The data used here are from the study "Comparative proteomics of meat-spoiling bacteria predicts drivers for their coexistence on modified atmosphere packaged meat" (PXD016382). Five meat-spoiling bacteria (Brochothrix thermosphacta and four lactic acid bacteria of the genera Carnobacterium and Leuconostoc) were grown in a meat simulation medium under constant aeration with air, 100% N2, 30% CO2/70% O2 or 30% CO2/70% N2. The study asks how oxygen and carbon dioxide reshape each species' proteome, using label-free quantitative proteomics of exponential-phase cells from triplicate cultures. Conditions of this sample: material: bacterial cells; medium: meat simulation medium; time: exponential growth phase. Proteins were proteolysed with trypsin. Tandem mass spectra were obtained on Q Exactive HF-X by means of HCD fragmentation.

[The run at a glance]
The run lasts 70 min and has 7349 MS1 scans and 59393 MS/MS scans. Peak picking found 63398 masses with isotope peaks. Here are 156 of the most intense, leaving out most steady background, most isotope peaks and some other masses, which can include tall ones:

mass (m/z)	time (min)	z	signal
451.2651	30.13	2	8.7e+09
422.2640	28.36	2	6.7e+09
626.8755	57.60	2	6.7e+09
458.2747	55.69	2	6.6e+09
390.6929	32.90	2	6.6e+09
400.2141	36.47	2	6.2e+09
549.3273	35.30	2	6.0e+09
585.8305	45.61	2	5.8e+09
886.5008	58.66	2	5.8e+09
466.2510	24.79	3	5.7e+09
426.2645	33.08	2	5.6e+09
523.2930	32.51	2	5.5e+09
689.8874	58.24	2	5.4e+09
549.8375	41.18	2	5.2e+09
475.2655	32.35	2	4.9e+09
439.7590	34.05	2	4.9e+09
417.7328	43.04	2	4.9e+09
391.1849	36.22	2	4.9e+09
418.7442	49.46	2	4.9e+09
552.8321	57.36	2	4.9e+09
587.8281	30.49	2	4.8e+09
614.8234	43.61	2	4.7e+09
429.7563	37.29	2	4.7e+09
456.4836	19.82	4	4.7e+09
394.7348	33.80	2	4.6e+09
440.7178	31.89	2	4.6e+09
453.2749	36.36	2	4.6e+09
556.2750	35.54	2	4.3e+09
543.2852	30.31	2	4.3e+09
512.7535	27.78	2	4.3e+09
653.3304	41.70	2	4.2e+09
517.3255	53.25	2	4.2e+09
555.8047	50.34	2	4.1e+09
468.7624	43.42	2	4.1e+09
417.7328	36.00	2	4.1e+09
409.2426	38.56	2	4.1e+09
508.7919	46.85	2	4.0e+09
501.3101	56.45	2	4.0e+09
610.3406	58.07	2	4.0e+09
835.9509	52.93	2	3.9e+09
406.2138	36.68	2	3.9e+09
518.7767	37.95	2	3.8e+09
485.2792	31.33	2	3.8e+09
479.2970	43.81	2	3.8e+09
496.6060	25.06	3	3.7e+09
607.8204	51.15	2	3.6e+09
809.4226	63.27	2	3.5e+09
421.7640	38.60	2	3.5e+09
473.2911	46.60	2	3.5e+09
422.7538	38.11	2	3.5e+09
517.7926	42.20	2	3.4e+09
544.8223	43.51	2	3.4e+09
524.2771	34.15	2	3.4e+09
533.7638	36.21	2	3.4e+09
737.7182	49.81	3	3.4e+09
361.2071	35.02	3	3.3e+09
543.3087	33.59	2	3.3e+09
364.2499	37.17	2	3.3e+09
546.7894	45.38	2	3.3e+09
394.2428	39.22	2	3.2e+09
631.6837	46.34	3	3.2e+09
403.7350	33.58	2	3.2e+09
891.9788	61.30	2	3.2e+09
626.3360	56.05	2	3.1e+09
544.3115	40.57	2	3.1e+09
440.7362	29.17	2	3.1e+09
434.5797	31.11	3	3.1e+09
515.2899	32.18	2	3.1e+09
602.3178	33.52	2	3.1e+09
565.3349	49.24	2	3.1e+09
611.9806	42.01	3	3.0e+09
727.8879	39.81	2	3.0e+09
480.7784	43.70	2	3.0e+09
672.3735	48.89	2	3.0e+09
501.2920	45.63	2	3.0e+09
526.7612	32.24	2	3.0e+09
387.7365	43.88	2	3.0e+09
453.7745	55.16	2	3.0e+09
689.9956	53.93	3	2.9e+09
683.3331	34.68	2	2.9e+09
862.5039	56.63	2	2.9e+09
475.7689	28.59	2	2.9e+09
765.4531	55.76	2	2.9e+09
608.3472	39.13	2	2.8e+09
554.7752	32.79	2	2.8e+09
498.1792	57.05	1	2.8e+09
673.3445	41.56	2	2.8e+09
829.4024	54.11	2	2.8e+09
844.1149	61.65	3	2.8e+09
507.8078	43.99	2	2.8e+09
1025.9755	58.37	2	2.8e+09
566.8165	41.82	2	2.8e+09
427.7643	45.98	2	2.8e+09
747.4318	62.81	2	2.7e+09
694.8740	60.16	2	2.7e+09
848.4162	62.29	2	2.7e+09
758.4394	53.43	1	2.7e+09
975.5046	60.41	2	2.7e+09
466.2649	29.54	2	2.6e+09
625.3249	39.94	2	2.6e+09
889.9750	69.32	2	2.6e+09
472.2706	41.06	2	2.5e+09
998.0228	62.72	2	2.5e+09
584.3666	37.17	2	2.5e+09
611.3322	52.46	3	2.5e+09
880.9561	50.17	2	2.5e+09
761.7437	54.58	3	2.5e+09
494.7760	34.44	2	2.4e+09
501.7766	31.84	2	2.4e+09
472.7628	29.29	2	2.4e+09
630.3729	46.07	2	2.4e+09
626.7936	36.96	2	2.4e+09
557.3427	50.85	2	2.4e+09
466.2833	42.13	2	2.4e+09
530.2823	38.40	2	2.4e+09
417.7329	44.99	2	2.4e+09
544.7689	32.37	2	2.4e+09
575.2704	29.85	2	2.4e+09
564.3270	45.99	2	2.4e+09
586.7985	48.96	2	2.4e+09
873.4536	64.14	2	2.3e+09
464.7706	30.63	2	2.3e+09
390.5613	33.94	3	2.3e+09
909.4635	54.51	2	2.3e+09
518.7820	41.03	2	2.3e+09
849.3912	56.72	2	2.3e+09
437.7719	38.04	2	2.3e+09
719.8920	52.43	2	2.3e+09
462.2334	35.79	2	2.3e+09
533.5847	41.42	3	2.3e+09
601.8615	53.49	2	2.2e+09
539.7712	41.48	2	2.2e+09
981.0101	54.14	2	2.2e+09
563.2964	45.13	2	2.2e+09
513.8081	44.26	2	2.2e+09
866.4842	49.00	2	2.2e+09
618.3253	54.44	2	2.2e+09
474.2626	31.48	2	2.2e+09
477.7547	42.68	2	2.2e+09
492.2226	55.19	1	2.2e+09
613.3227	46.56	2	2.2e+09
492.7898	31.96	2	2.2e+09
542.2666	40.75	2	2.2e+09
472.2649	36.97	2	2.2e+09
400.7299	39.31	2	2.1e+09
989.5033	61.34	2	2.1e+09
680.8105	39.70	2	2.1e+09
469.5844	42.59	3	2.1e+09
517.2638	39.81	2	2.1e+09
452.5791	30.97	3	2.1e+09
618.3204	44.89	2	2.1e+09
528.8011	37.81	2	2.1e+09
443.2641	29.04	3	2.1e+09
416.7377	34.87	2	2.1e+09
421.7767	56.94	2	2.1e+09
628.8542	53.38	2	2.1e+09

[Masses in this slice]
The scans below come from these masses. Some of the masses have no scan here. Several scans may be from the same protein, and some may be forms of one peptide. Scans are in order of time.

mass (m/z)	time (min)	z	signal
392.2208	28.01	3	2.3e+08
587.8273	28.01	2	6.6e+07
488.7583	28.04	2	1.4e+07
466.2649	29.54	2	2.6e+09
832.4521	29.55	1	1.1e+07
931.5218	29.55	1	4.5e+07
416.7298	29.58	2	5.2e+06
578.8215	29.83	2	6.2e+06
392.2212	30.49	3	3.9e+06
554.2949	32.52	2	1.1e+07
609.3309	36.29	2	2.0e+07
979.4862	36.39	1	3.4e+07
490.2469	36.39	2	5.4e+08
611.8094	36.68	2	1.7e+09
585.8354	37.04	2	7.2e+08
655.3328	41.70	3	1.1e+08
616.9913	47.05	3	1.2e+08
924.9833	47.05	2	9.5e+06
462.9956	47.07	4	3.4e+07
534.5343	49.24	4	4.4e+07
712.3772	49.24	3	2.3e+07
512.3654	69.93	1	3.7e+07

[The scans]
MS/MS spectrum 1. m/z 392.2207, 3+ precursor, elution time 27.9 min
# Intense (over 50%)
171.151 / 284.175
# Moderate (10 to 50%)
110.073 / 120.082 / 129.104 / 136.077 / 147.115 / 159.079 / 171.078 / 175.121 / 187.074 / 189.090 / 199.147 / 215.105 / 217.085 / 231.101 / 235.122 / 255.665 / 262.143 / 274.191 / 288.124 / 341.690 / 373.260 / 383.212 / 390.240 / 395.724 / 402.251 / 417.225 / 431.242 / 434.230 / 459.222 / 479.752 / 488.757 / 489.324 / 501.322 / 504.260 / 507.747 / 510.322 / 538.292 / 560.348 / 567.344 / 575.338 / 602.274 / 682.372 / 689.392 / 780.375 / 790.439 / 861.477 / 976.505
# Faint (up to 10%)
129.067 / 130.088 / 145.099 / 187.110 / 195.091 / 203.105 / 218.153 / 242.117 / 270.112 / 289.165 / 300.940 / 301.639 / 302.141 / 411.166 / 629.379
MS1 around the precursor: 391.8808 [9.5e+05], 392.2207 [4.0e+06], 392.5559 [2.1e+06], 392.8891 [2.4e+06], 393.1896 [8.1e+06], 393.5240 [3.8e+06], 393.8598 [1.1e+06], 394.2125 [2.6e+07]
Marked peaks:
| m/z | ion |
|---|---|
| 129.10 | y(1)-H2O |
| 130.09 | y(1)-NH3 |
| 147.12 | y(1) |
| 171.15 | a(2) |
| 187.11 | y(3)-NH3^2+ |
| 199.15 | b(2) |
| 262.14 | y(2) |
| 270.11 | int DAT-H2O |
| 288.12 | int DAT |
| 302.14 | int ATE |
| 390.24 | y(3) |
| 395.72 | y(7)^2+ |
| 431.24 | y(8)^2+ |
| 479.75 | y(9)-H2O^2+ |
| 488.76 | y(9)^2+ |
| 538.29 | y(10)^2+ |
| 560.35 | y(5) |
| 689.39 | y(6) |
| 790.44 | y(7) |
| 861.48 | y(8) |
| 976.51 | y(9) |
Peptide candidates:
#1 VVDATEAVKDK 0.99

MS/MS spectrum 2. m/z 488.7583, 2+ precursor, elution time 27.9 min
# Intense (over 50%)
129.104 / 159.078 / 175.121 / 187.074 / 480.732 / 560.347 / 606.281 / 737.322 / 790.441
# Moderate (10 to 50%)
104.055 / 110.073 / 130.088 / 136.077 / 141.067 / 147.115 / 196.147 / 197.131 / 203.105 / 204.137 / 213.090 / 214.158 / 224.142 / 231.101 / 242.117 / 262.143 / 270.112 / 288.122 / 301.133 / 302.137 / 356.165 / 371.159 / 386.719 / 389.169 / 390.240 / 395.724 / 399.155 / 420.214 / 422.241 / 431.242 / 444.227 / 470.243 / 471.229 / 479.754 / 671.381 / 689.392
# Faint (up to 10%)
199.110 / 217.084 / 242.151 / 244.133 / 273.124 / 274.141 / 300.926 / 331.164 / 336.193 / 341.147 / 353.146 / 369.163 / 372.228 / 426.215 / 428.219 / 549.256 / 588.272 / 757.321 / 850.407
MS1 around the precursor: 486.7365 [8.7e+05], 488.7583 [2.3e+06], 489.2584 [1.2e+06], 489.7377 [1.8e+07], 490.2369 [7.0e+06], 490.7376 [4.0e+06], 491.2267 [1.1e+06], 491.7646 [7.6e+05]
Compared with scan 1, this peptide measures about 198.14 Da lighter. The two peak together, so the shorter may have broken off the longer in the ion source. Recurring here: scan 1's y(1), y(2), y(3), y(5), y(6), y(7), y(7)^2+ and y(8)^2+.
Marked peaks:
| m/z | ion |
|---|---|
| 129.10 | y(1)-H2O |
| 130.09 | y(1)-NH3 |
| 147.12 | y(1) |
| 159.08 | a(2) |
| 187.07 | b(2) |
| 244.13 | y(2)-H2O |
| 262.14 | y(2) |
| 270.11 | b(3)-H2O |
| 288.12 | b(3) |
| 302.14 | int ATE |
| 336.19 | y(6)-H2O^2+ |
| 372.23 | y(3)-H2O |
| 386.72 | y(7)-H2O^2+ |
| 390.24 | y(3) |
| 395.72 | y(7)^2+ |
| 399.16 | b(4)-H2O |
| 422.24 | y(8)-H2O^2+ |
| 431.24 | y(8)^2+ |
| 479.75 | parent-H2O^2+ |
| 560.35 | y(5) |
| 671.38 | y(6)-H2O |
| 689.39 | y(6) |
| 790.44 | y(7) |
Peptide candidates:
#1 DATEAVKDK 0.99

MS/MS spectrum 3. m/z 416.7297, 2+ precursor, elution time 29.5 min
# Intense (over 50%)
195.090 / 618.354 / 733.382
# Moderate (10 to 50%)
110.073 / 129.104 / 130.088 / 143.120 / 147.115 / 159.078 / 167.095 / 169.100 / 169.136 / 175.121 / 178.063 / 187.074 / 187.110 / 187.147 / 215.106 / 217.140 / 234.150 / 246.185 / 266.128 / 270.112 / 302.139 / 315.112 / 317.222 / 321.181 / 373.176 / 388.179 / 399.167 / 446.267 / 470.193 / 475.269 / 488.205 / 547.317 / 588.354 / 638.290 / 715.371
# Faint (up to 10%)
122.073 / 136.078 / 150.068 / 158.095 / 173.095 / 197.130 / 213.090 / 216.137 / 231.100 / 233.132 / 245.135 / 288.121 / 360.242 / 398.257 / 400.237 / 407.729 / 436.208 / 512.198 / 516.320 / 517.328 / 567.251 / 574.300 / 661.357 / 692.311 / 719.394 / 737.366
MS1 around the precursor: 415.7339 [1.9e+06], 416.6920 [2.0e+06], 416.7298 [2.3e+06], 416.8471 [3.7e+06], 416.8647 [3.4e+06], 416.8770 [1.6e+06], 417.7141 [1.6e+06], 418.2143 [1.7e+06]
Marked peaks:
| m/z | ion |
|---|---|
| 129.10 | y(1)-H2O |
| 130.09 | y(1)-NH3 |
| 147.12 | y(1) |
| 187.11 | a(2) |
| 215.11 | b(2) |
| 246.19 | y(2) |
| 270.11 | int DAT-H2O |
| 288.12 | int DAT |
| 302.14 | int ATE |
| 317.22 | y(3) |
| 373.18 | int ATEA |
| 446.27 | y(4) |
| 547.32 | y(5) |
| 618.35 | y(6) |
| 715.37 | y(7)-H2O |
| 733.38 | y(7) |
Peptide candidates:
#1 VDATEAVK 0.99

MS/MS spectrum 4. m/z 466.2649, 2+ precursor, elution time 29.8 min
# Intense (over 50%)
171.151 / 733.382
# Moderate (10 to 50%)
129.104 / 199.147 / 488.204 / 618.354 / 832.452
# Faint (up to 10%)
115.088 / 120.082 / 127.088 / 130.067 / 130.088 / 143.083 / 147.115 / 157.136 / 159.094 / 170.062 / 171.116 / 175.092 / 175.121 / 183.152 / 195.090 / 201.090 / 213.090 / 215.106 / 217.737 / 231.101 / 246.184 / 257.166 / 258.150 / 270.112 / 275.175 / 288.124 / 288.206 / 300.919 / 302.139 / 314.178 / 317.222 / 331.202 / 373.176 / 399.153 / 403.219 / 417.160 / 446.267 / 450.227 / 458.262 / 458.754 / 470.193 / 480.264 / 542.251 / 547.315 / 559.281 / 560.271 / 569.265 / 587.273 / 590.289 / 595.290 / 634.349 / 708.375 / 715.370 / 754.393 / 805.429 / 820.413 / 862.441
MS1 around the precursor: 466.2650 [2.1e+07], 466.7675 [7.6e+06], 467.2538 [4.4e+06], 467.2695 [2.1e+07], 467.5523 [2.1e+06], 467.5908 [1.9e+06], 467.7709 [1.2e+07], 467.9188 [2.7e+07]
Against scan 3, this peptide measures about 99.07 Da heavier. Shared peaks include that scan's y(1), y(2), y(3), y(4), y(5), y(6) and y(7). Moved by the same mass: scan 3's b(2) to 314.18 (b(3) here).
Marked peaks:
| m/z | ion |
|---|---|
| 129.10 | y(1)-H2O |
| 130.09 | y(1)-NH3 |
| 147.12 | y(1) |
| 171.12 | int AV |
| 171.15 | a(2) |
| 199.15 | b(2) |
| 201.09 | int EA |
| 213.09 | int TE-H2O |
| 215.11 | int VD |
| 231.10 | int TE |
| 246.18 | y(2) |
| 270.11 | int DAT-H2O |
| 288.12 | int DAT |
| 302.14 | int ATE |
| 314.18 | b(3) |
| 317.22 | y(3) |
| 373.18 | int ATEA |
| 446.27 | y(4) |
| 547.32 | y(5) |
| 618.35 | y(6) |
| 715.37 | y(7)-H2O |
| 733.38 | y(7) |
| 832.45 | y(8) |
Peptide candidates:
#1 VVDATEAVK 0.99

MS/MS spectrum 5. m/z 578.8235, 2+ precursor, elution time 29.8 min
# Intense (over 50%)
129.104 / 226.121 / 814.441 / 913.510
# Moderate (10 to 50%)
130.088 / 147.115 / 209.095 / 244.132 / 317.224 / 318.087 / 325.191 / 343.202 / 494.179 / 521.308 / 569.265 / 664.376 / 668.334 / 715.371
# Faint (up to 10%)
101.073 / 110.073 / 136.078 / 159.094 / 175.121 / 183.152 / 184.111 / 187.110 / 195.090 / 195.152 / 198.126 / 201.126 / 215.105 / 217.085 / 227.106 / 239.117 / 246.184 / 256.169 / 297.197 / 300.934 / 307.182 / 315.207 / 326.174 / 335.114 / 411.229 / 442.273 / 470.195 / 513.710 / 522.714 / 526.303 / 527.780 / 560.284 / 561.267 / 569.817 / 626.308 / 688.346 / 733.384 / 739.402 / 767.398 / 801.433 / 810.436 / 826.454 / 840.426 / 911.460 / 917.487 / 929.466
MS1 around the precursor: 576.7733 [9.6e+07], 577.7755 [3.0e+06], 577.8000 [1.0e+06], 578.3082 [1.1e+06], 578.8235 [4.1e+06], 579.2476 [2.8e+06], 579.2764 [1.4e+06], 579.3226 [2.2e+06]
Marked peaks:
| m/z | ion |
|---|---|
| 129.10 | y(1)-H2O |
| 130.09 | y(1)-NH3 |
| 147.12 | y(1) |
| 226.12 | b(2)-H2O |
| 227.11 | b(2)-NH3 |
| 244.13 | b(2) |
| 246.18 | y(2) |
| 315.21 | a(3) |
| 317.22 | y(3) |
| 325.19 | b(3)-H2O |
| 326.17 | b(3)-NH3 |
| 343.20 | b(3) |
| 442.27 | b(4) |
| 521.31 | y(10)^2+ |
| 569.82 | parent-H2O^2+ |
| 715.37 | y(7) |
| 814.44 | y(8) |
| 840.43 | b(8) |
| 911.46 | b(9) |
| 913.51 | y(9) |
Peptide candidates:
#1 DKVVD[Dehydrated]ATEAVK 0.35
#2 DKVVDAT[Dehydrated]EAVK 0.30
#3 DKVVDATE[Dehydrated]AVK 0.25
Too few site-determining ions to place the modification firmly.

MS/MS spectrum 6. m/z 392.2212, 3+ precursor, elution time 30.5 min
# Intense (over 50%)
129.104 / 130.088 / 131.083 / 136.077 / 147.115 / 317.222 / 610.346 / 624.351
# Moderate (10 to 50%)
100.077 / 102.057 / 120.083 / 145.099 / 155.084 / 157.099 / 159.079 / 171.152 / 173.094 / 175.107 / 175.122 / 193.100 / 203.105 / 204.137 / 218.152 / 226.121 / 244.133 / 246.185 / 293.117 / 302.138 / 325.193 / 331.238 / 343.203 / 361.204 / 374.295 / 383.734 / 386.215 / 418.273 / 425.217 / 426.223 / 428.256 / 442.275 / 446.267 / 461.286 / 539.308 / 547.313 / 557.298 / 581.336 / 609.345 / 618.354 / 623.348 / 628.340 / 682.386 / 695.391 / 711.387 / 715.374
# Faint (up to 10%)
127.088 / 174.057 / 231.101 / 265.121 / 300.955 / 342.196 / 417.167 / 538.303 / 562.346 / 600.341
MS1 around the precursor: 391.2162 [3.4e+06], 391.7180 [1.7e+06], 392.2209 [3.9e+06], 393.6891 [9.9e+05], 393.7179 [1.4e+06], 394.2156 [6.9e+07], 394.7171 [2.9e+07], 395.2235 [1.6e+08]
Compared with scan 4, this peptide measures about 243.13 Da heavier. Recurring here: that scan's y(1), y(2), y(3), y(4), y(5) and y(6). Shifted by that mass: scan 4's b(2) to 442.28 (b(4) here), b(3) to 557.30 (b(5) here).
Marked peaks:
| m/z | ion |
|---|---|
| 102.06 | immonium E |
| 129.10 | y(1)-H2O |
| 130.09 | y(1)-NH3 |
| 147.12 | y(1) |
| 226.12 | b(2)-H2O |
| 244.13 | b(2) |
| 246.19 | y(2) |
| 302.14 | int ATE |
| 317.22 | y(3) |
| 325.19 | b(3)-H2O |
| 343.20 | b(3) |
| 386.22 | parent-H2O^3+ |
| 417.17 | int DATE |
| 428.26 | y(4)-H2O |
| 442.28 | b(4) |
| 446.27 | y(4) |
| 547.31 | y(5) |
| 557.30 | b(5) |
| 600.34 | y(6)-H2O |
| 618.35 | y(6) |
| 628.34 | b(6) |
| 715.37 | y(7)-H2O |
Peptide candidates:
#1 DKVVDATEAVK 0.99

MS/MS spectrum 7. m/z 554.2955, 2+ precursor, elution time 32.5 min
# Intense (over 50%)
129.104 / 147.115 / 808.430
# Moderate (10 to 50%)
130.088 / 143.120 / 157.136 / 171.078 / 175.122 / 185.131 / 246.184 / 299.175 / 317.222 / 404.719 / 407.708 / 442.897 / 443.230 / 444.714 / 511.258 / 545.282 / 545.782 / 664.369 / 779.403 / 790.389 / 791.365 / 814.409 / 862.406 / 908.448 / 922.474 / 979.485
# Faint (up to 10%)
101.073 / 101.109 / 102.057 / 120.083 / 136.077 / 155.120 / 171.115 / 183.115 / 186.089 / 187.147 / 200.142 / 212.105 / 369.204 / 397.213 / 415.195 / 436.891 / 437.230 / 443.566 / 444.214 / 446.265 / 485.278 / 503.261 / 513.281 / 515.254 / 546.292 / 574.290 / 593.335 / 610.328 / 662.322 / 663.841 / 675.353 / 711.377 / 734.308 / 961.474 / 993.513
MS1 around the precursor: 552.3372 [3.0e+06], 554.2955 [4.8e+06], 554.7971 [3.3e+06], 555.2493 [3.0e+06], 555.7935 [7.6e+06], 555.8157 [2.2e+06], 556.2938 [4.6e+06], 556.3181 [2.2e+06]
Marked peaks:
| m/z | ion |
|---|---|
| 101.11 | a(1) |
| 102.06 | immonium E |
| 120.08 | immonium F |
| 129.10 | y(1)-H2O |
| 130.09 | y(1)-NH3 |
| 147.12 | y(1) |
| 183.12 | b(2)-NH3 |
| 200.14 | b(2) |
| 246.18 | y(2) |
| 317.22 | y(3) |
| 444.21 | b(4) |
| 446.27 | y(4) |
| 515.25 | b(5) |
| 545.78 | parent-NH3^2+ |
| 593.34 | y(5) |
| 662.32 | b(6) |
| 664.37 | y(6) |
| 779.40 | y(7) |
| 791.37 | b(7) |
| 862.41 | b(8) |
| 908.45 | y(8) |
| 961.47 | b(9) |
| 979.49 | y(9) |
Peptide candidates:
#1 KAEDAFEAVK 0.99

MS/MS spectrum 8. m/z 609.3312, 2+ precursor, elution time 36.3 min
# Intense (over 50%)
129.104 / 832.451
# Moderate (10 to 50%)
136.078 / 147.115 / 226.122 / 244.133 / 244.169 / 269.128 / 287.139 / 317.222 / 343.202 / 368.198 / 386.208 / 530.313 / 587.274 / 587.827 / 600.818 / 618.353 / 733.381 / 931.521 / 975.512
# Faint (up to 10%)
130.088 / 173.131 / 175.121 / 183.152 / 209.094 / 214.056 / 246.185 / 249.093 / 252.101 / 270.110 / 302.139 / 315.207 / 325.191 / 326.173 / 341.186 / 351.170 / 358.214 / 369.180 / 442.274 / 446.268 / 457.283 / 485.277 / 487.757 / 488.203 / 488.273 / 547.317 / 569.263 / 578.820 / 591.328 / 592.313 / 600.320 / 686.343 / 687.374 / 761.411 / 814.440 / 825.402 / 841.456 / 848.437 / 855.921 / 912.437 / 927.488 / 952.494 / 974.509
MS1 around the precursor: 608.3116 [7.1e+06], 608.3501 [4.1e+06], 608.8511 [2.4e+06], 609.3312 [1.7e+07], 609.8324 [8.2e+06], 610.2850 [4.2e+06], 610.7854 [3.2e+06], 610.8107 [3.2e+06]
Compared with scan 6, this peptide measures about 43.01 Da heavier. The peaks in common include that scan's y(1), y(2), y(3), y(4), y(5) and y(6). Shifted by that mass: that scan's b(2) to 287.14, b(3) to 386.21, b(4) to 485.28.
Marked peaks:
| m/z | ion |
|---|---|
| 129.10 | y(1)-H2O |
| 130.09 | y(1)-NH3 |
| 147.12 | y(1) |
| 246.19 | y(2) |
| 269.13 | b(2)-H2O |
| 270.11 | b(2)-NH3 |
| 287.14 | b(2) |
| 302.14 | int ATE |
| 317.22 | y(3) |
| 358.21 | a(3) |
| 368.20 | b(3)-H2O |
| 369.18 | b(3)-NH3 |
| 386.21 | b(3) |
| 442.27 | int KVVD |
| 446.27 | y(4) |
| 457.28 | a(4) |
| 485.28 | b(4) |
| 530.31 | y(10)^2+ |
| 547.32 | y(5) |
| 600.32 | parent-H2O^2+ |
| 600.82 | parent-NH3^2+ |
| 618.35 | y(6) |
| 733.38 | y(7) |
| 814.44 | y(8)-H2O |
| 832.45 | y(8) |
| 931.52 | y(9) |
Peptide candidates:
#1 [Carbamyl]-DKVVDATEAVK 0.85

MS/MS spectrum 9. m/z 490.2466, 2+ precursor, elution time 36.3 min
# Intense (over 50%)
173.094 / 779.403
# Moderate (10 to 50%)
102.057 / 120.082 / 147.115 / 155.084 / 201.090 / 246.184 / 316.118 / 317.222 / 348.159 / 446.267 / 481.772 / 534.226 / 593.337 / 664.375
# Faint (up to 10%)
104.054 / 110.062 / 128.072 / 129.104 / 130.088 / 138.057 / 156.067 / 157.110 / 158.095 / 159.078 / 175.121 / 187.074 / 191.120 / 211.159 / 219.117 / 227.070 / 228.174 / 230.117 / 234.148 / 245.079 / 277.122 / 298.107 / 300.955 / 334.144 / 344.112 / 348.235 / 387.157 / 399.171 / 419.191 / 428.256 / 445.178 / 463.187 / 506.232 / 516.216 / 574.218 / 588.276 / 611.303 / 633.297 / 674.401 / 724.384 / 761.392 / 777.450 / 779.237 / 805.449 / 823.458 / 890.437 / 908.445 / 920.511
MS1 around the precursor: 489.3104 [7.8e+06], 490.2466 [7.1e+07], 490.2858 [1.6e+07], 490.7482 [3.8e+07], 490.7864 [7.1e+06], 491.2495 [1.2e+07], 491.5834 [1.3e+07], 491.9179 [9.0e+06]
Relative to scan 7, the neutral mass is about 128.10 Da lighter. Recurring here: that scan's y(1), y(2), y(3), y(4), y(5), y(6), y(7) and y(8). Moved by the same mass: that scan's b(4) to 316.12 (b(3) here), b(5) to 387.16 (b(4) here), b(6) to 534.23 (b(5) here).
Marked peaks:
| m/z | ion |
|---|---|
| 102.06 | immonium E |
| 120.08 | immonium F |
| 129.10 | y(1)-H2O |
| 130.09 | y(1)-NH3 |
| 147.12 | y(1) |
| 159.08 | int DA-CO |
| 173.09 | a(2) |
| 187.07 | int DA |
| 191.12 | int AF-CO |
| 201.09 | b(2) |
| 219.12 | int AF |
| 227.07 | int ED-H2O |
| 228.17 | y(2)-H2O |
| 245.08 | int ED |
| 246.18 | y(2) |
| 277.12 | int FE |
| 298.11 | b(3)-H2O |
| 316.12 | b(3) |
| 317.22 | y(3) |
| 334.14 | int DAF |
| 348.16 | int AFE |
| 387.16 | b(4) |
| 428.26 | y(4)-H2O |
| 446.27 | y(4) |
| 463.19 | int EDAF |
| 506.23 | a(5) |
| 516.22 | b(5)-H2O |
| 534.23 | b(5) |
| 593.34 | y(5) |
| 664.38 | y(6) |
| 761.39 | y(7)-H2O |
| 779.40 | y(7) |
| 890.44 | y(8)-H2O |
| 908.45 | y(8) |
Peptide candidates:
#1 AEDAFEAVK 0.99

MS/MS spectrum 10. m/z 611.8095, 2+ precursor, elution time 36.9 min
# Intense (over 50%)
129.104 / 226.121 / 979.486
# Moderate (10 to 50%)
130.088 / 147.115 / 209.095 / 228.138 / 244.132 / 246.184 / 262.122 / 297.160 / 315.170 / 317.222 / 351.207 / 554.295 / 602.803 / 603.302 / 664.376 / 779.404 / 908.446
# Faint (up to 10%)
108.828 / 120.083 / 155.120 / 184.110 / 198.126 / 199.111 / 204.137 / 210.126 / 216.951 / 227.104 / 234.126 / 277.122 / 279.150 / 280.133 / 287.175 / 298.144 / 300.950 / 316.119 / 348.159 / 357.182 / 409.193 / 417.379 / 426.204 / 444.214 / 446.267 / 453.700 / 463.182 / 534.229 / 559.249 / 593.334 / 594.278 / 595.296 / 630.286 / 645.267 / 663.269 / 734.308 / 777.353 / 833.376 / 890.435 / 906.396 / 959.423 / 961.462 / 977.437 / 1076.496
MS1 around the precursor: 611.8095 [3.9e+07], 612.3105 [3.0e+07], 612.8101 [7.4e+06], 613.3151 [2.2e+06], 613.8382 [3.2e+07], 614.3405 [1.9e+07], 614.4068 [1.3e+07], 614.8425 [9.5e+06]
Against scan 7, this peptide measures about 115.03 Da heavier. The peaks in common include scan 7's y(2), y(3), y(4), y(5), y(6), y(7), y(8) and y(9). Moved by the same mass: that scan's b(2) to 315.17 (b(3) here), b(4) to 559.25 (b(5) here), b(5) to 630.29 (b(6) here), b(6) to 777.35 (b(7) here), b(7) to 906.40 (b(8) here).
Marked peaks:
| m/z | ion |
|---|---|
| 120.08 | immonium F |
| 129.10 | y(1)-H2O |
| 130.09 | y(1)-NH3 |
| 147.12 | y(1) |
| 226.12 | b(2)-H2O |
| 227.10 | b(2)-NH3 |
| 244.13 | b(2) |
| 246.18 | y(2) |
| 277.12 | int FE |
| 287.18 | a(3) |
| 297.16 | b(3)-H2O |
| 298.14 | b(3)-NH3 |
| 315.17 | b(3) |
| 316.12 | int AED |
| 317.22 | y(3) |
| 348.16 | int AFE |
| 426.20 | b(4)-H2O |
| 444.21 | b(4) |
| 446.27 | y(4) |
| 453.70 | b(8)^2+ |
| 554.30 | y(10)^2+ |
| 559.25 | b(5) |
| 593.33 | y(5) |
| 602.80 | parent-H2O^2+ |
| 603.30 | parent-NH3^2+ |
| 630.29 | b(6) |
| 664.38 | y(6) |
| 777.35 | b(7) |
| 779.40 | y(7) |
| 890.44 | y(8)-H2O |
| 906.40 | b(8) |
| 908.45 | y(8) |
| 959.42 | b(9)-H2O |
| 977.44 | b(9) |
| 979.49 | y(9) |
| 1076.50 | b(10) |
Peptide candidates:
#1 DKAEDAFEAVK 0.99

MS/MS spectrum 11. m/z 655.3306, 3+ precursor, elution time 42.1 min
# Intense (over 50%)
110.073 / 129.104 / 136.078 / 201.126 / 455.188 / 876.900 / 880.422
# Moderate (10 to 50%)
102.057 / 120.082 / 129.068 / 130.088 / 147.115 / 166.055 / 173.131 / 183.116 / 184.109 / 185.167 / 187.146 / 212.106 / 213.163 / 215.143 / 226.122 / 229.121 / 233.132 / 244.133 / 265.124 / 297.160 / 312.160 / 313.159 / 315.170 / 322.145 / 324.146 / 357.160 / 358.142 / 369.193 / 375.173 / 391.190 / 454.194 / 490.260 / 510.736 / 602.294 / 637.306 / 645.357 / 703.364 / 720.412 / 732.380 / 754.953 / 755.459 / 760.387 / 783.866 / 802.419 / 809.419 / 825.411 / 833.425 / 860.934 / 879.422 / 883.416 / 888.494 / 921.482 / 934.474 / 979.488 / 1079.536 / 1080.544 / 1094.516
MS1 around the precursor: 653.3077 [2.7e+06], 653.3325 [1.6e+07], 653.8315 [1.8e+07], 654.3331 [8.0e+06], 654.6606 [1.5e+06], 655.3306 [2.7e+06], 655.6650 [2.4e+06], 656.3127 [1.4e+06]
Relative to scan 10, the neutral mass is about 741.37 Da heavier. Shared peaks include scan 10's b(2), b(3) and y(1).
Marked peaks:
| m/z | ion |
|---|---|
| 102.06 | immonium E |
| 120.08 | immonium F |
| 129.10 | y(1)-H2O |
| 130.09 | y(1)-NH3 |
| 147.12 | y(1) |
| 226.12 | b(2)-H2O |
| 244.13 | b(2) |
| 297.16 | b(3)-H2O |
| 315.17 | b(3) |
| 645.36 | y(6) |
| 703.36 | y(13)^2+ |
| 760.39 | y(7) |
| 825.41 | y(15)^2+ |
| 860.93 | y(16)^2+ |
| 888.49 | y(8) |
Peptide candidates:
#1 DKAEDAFEAVKDGVDNLK 0.90

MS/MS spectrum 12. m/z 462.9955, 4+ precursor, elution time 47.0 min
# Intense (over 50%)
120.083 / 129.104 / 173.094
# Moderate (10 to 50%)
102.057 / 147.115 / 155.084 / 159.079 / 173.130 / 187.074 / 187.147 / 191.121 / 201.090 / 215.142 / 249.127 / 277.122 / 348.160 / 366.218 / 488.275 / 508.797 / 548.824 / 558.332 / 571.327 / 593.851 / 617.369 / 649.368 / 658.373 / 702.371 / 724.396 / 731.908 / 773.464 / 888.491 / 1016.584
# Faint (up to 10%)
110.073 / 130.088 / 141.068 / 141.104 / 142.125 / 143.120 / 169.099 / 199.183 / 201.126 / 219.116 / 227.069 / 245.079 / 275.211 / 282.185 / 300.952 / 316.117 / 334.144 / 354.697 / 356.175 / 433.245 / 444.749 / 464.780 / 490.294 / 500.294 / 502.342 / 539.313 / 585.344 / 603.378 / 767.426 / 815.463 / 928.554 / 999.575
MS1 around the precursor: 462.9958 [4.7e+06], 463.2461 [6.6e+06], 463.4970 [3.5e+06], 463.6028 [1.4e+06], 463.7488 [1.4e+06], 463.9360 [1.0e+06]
Against scan 9, this peptide measures about 869.47 Da heavier. Shared peaks include that scan's b(2), b(3) and y(1).
Marked peaks:
| m/z | ion |
|---|---|
| 102.06 | immonium E |
| 120.08 | immonium F |
| 129.10 | y(1)-H2O |
| 130.09 | y(1)-NH3 |
| 147.12 | y(1) |
| 159.08 | int DA-CO |
| 173.09 | a(2) |
| 187.07 | int DA |
| 191.12 | int AF-CO |
| 201.09 | b(2) |
| 219.12 | int AF |
| 227.07 | int ED-H2O |
| 245.08 | int ED |
| 249.13 | int FE-CO |
| 275.21 | y(2) |
| 277.12 | int FE |
| 316.12 | b(3) |
| 334.14 | int DAF |
| 348.16 | int AFE |
| 444.75 | y(8)^2+ |
| 488.28 | y(13)^3+ |
| 502.34 | y(4) |
| 508.80 | y(9)^2+ |
| 558.33 | y(10)^2+ |
| 593.85 | y(11)^2+ |
| 617.37 | y(5) |
| 649.37 | y(12)-H2O^2+ |
| 658.37 | y(12)^2+ |
| 731.91 | y(13)^2+ |
| 767.43 | y(14)^2+ |
| 773.46 | y(7) |
| 888.49 | y(8) |
| 1016.58 | y(9) |
Peptide candidates:
#1 AEDAFEAVKDGVDNLKK 0.99

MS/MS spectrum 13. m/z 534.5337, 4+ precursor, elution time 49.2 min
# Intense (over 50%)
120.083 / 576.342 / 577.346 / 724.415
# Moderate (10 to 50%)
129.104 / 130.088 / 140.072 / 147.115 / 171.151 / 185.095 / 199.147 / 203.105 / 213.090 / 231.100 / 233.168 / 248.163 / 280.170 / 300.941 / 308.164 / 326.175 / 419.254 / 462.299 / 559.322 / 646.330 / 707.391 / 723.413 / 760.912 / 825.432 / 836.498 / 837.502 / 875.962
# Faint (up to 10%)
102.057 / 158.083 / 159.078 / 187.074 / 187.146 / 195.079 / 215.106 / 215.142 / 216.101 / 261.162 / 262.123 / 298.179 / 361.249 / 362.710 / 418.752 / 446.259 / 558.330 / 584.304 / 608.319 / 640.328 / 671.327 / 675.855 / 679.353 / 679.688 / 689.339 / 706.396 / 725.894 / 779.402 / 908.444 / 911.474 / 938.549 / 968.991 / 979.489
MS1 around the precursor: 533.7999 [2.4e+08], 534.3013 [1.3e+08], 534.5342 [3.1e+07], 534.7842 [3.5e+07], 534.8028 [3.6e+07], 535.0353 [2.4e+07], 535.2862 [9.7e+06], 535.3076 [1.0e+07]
Relative to scan 10, this peptide measures about 912.50 Da heavier. Recurring here: scan 10's y(1), y(7), y(8) and y(9).
Marked peaks:
| m/z | ion |
|---|---|
| 102.06 | immonium E |
| 120.08 | immonium F |
| 129.10 | y(1)-H2O |
| 130.09 | y(1)-NH3 |
| 147.12 | y(1) |
| 171.15 | a(2) |
| 199.15 | b(2) |
| 584.30 | y(16)^3+ |
| 646.33 | y(18)^3+ |
| 675.86 | y(12)^2+ |
| 679.35 | y(19)^3+ |
| 679.69 | y(19)^3+ isotope |
| 760.91 | y(14)^2+ |
| 779.40 | y(7) |
| 825.43 | y(15)^2+ |
| 875.96 | y(16)^2+ |
| 908.44 | y(8) |
| 911.47 | y(17)^2+ |
| 968.99 | y(18)^2+ |
| 979.49 | y(9) |
Peptide candidates:
#1 VVDATEAVKDKAEDAFEAVK 0.99

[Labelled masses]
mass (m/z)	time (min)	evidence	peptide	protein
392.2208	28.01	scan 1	VVDATEAVKDK	CsbD family protein (A0A9Q3SYP7)
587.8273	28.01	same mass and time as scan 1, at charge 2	VVDATEAVKDK	CsbD family protein (A0A9Q3SYP7)
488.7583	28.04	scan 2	DATEAVKDK	CsbD family protein (A0A9Q3SYP7)
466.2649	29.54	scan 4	VVDATEAVK	CsbD family protein (A0A9Q3SYP7)
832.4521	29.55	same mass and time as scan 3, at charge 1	VDATEAVK	CsbD family protein (A0A9Q3SYP7)
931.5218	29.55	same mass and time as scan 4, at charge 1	VVDATEAVK	CsbD family protein (A0A9Q3SYP7)
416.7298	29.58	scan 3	VDATEAVK	CsbD family protein (A0A9Q3SYP7)
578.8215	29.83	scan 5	DKVVD[Dehydrated]ATEAVK (site uncertain)	CsbD family protein (A0A9Q3SYP7)
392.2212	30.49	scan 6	DKVVDATEAVK	CsbD family protein (A0A9Q3SYP7)
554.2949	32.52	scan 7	KAEDAFEAVK	CsbD family protein (A0A9Q3SYP7)
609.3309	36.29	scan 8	[Carbamyl]-DKVVDATEAVK	CsbD family protein (A0A9Q3SYP7)
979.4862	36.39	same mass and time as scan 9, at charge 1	AEDAFEAVK	CsbD family protein (A0A9Q3SYP7)
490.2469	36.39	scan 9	AEDAFEAVK	CsbD family protein (A0A9Q3SYP7)
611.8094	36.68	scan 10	DKAEDAFEAVK	CsbD family protein (A0A9Q3SYP7)
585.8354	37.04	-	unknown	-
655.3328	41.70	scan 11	DKAEDAFEAVKDGVDNLK	CsbD family protein (A0A9Q3SYP7)
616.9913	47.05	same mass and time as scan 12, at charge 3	AEDAFEAVKDGVDNLKK	CsbD family protein (A0A9Q3SYP7)
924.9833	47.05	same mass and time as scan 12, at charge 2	AEDAFEAVKDGVDNLKK	CsbD family protein (A0A9Q3SYP7)
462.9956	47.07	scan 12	AEDAFEAVKDGVDNLKK	CsbD family protein (A0A9Q3SYP7)
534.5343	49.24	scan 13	VVDATEAVKDKAEDAFEAVK	CsbD family protein (A0A9Q3SYP7)
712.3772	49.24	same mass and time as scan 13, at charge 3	VVDATEAVKDKAEDAFEAVK	CsbD family protein (A0A9Q3SYP7)
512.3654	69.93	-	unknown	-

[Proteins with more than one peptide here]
- Scans 1, 2, 3, 4, 5, 6, 7, 8, 9, 10, 11, 12 and 13: 11 peptides of CsbD family protein (C122C_0589, A0A9Q3SYP7). These scans cover residues 46-75 of its 75 residues.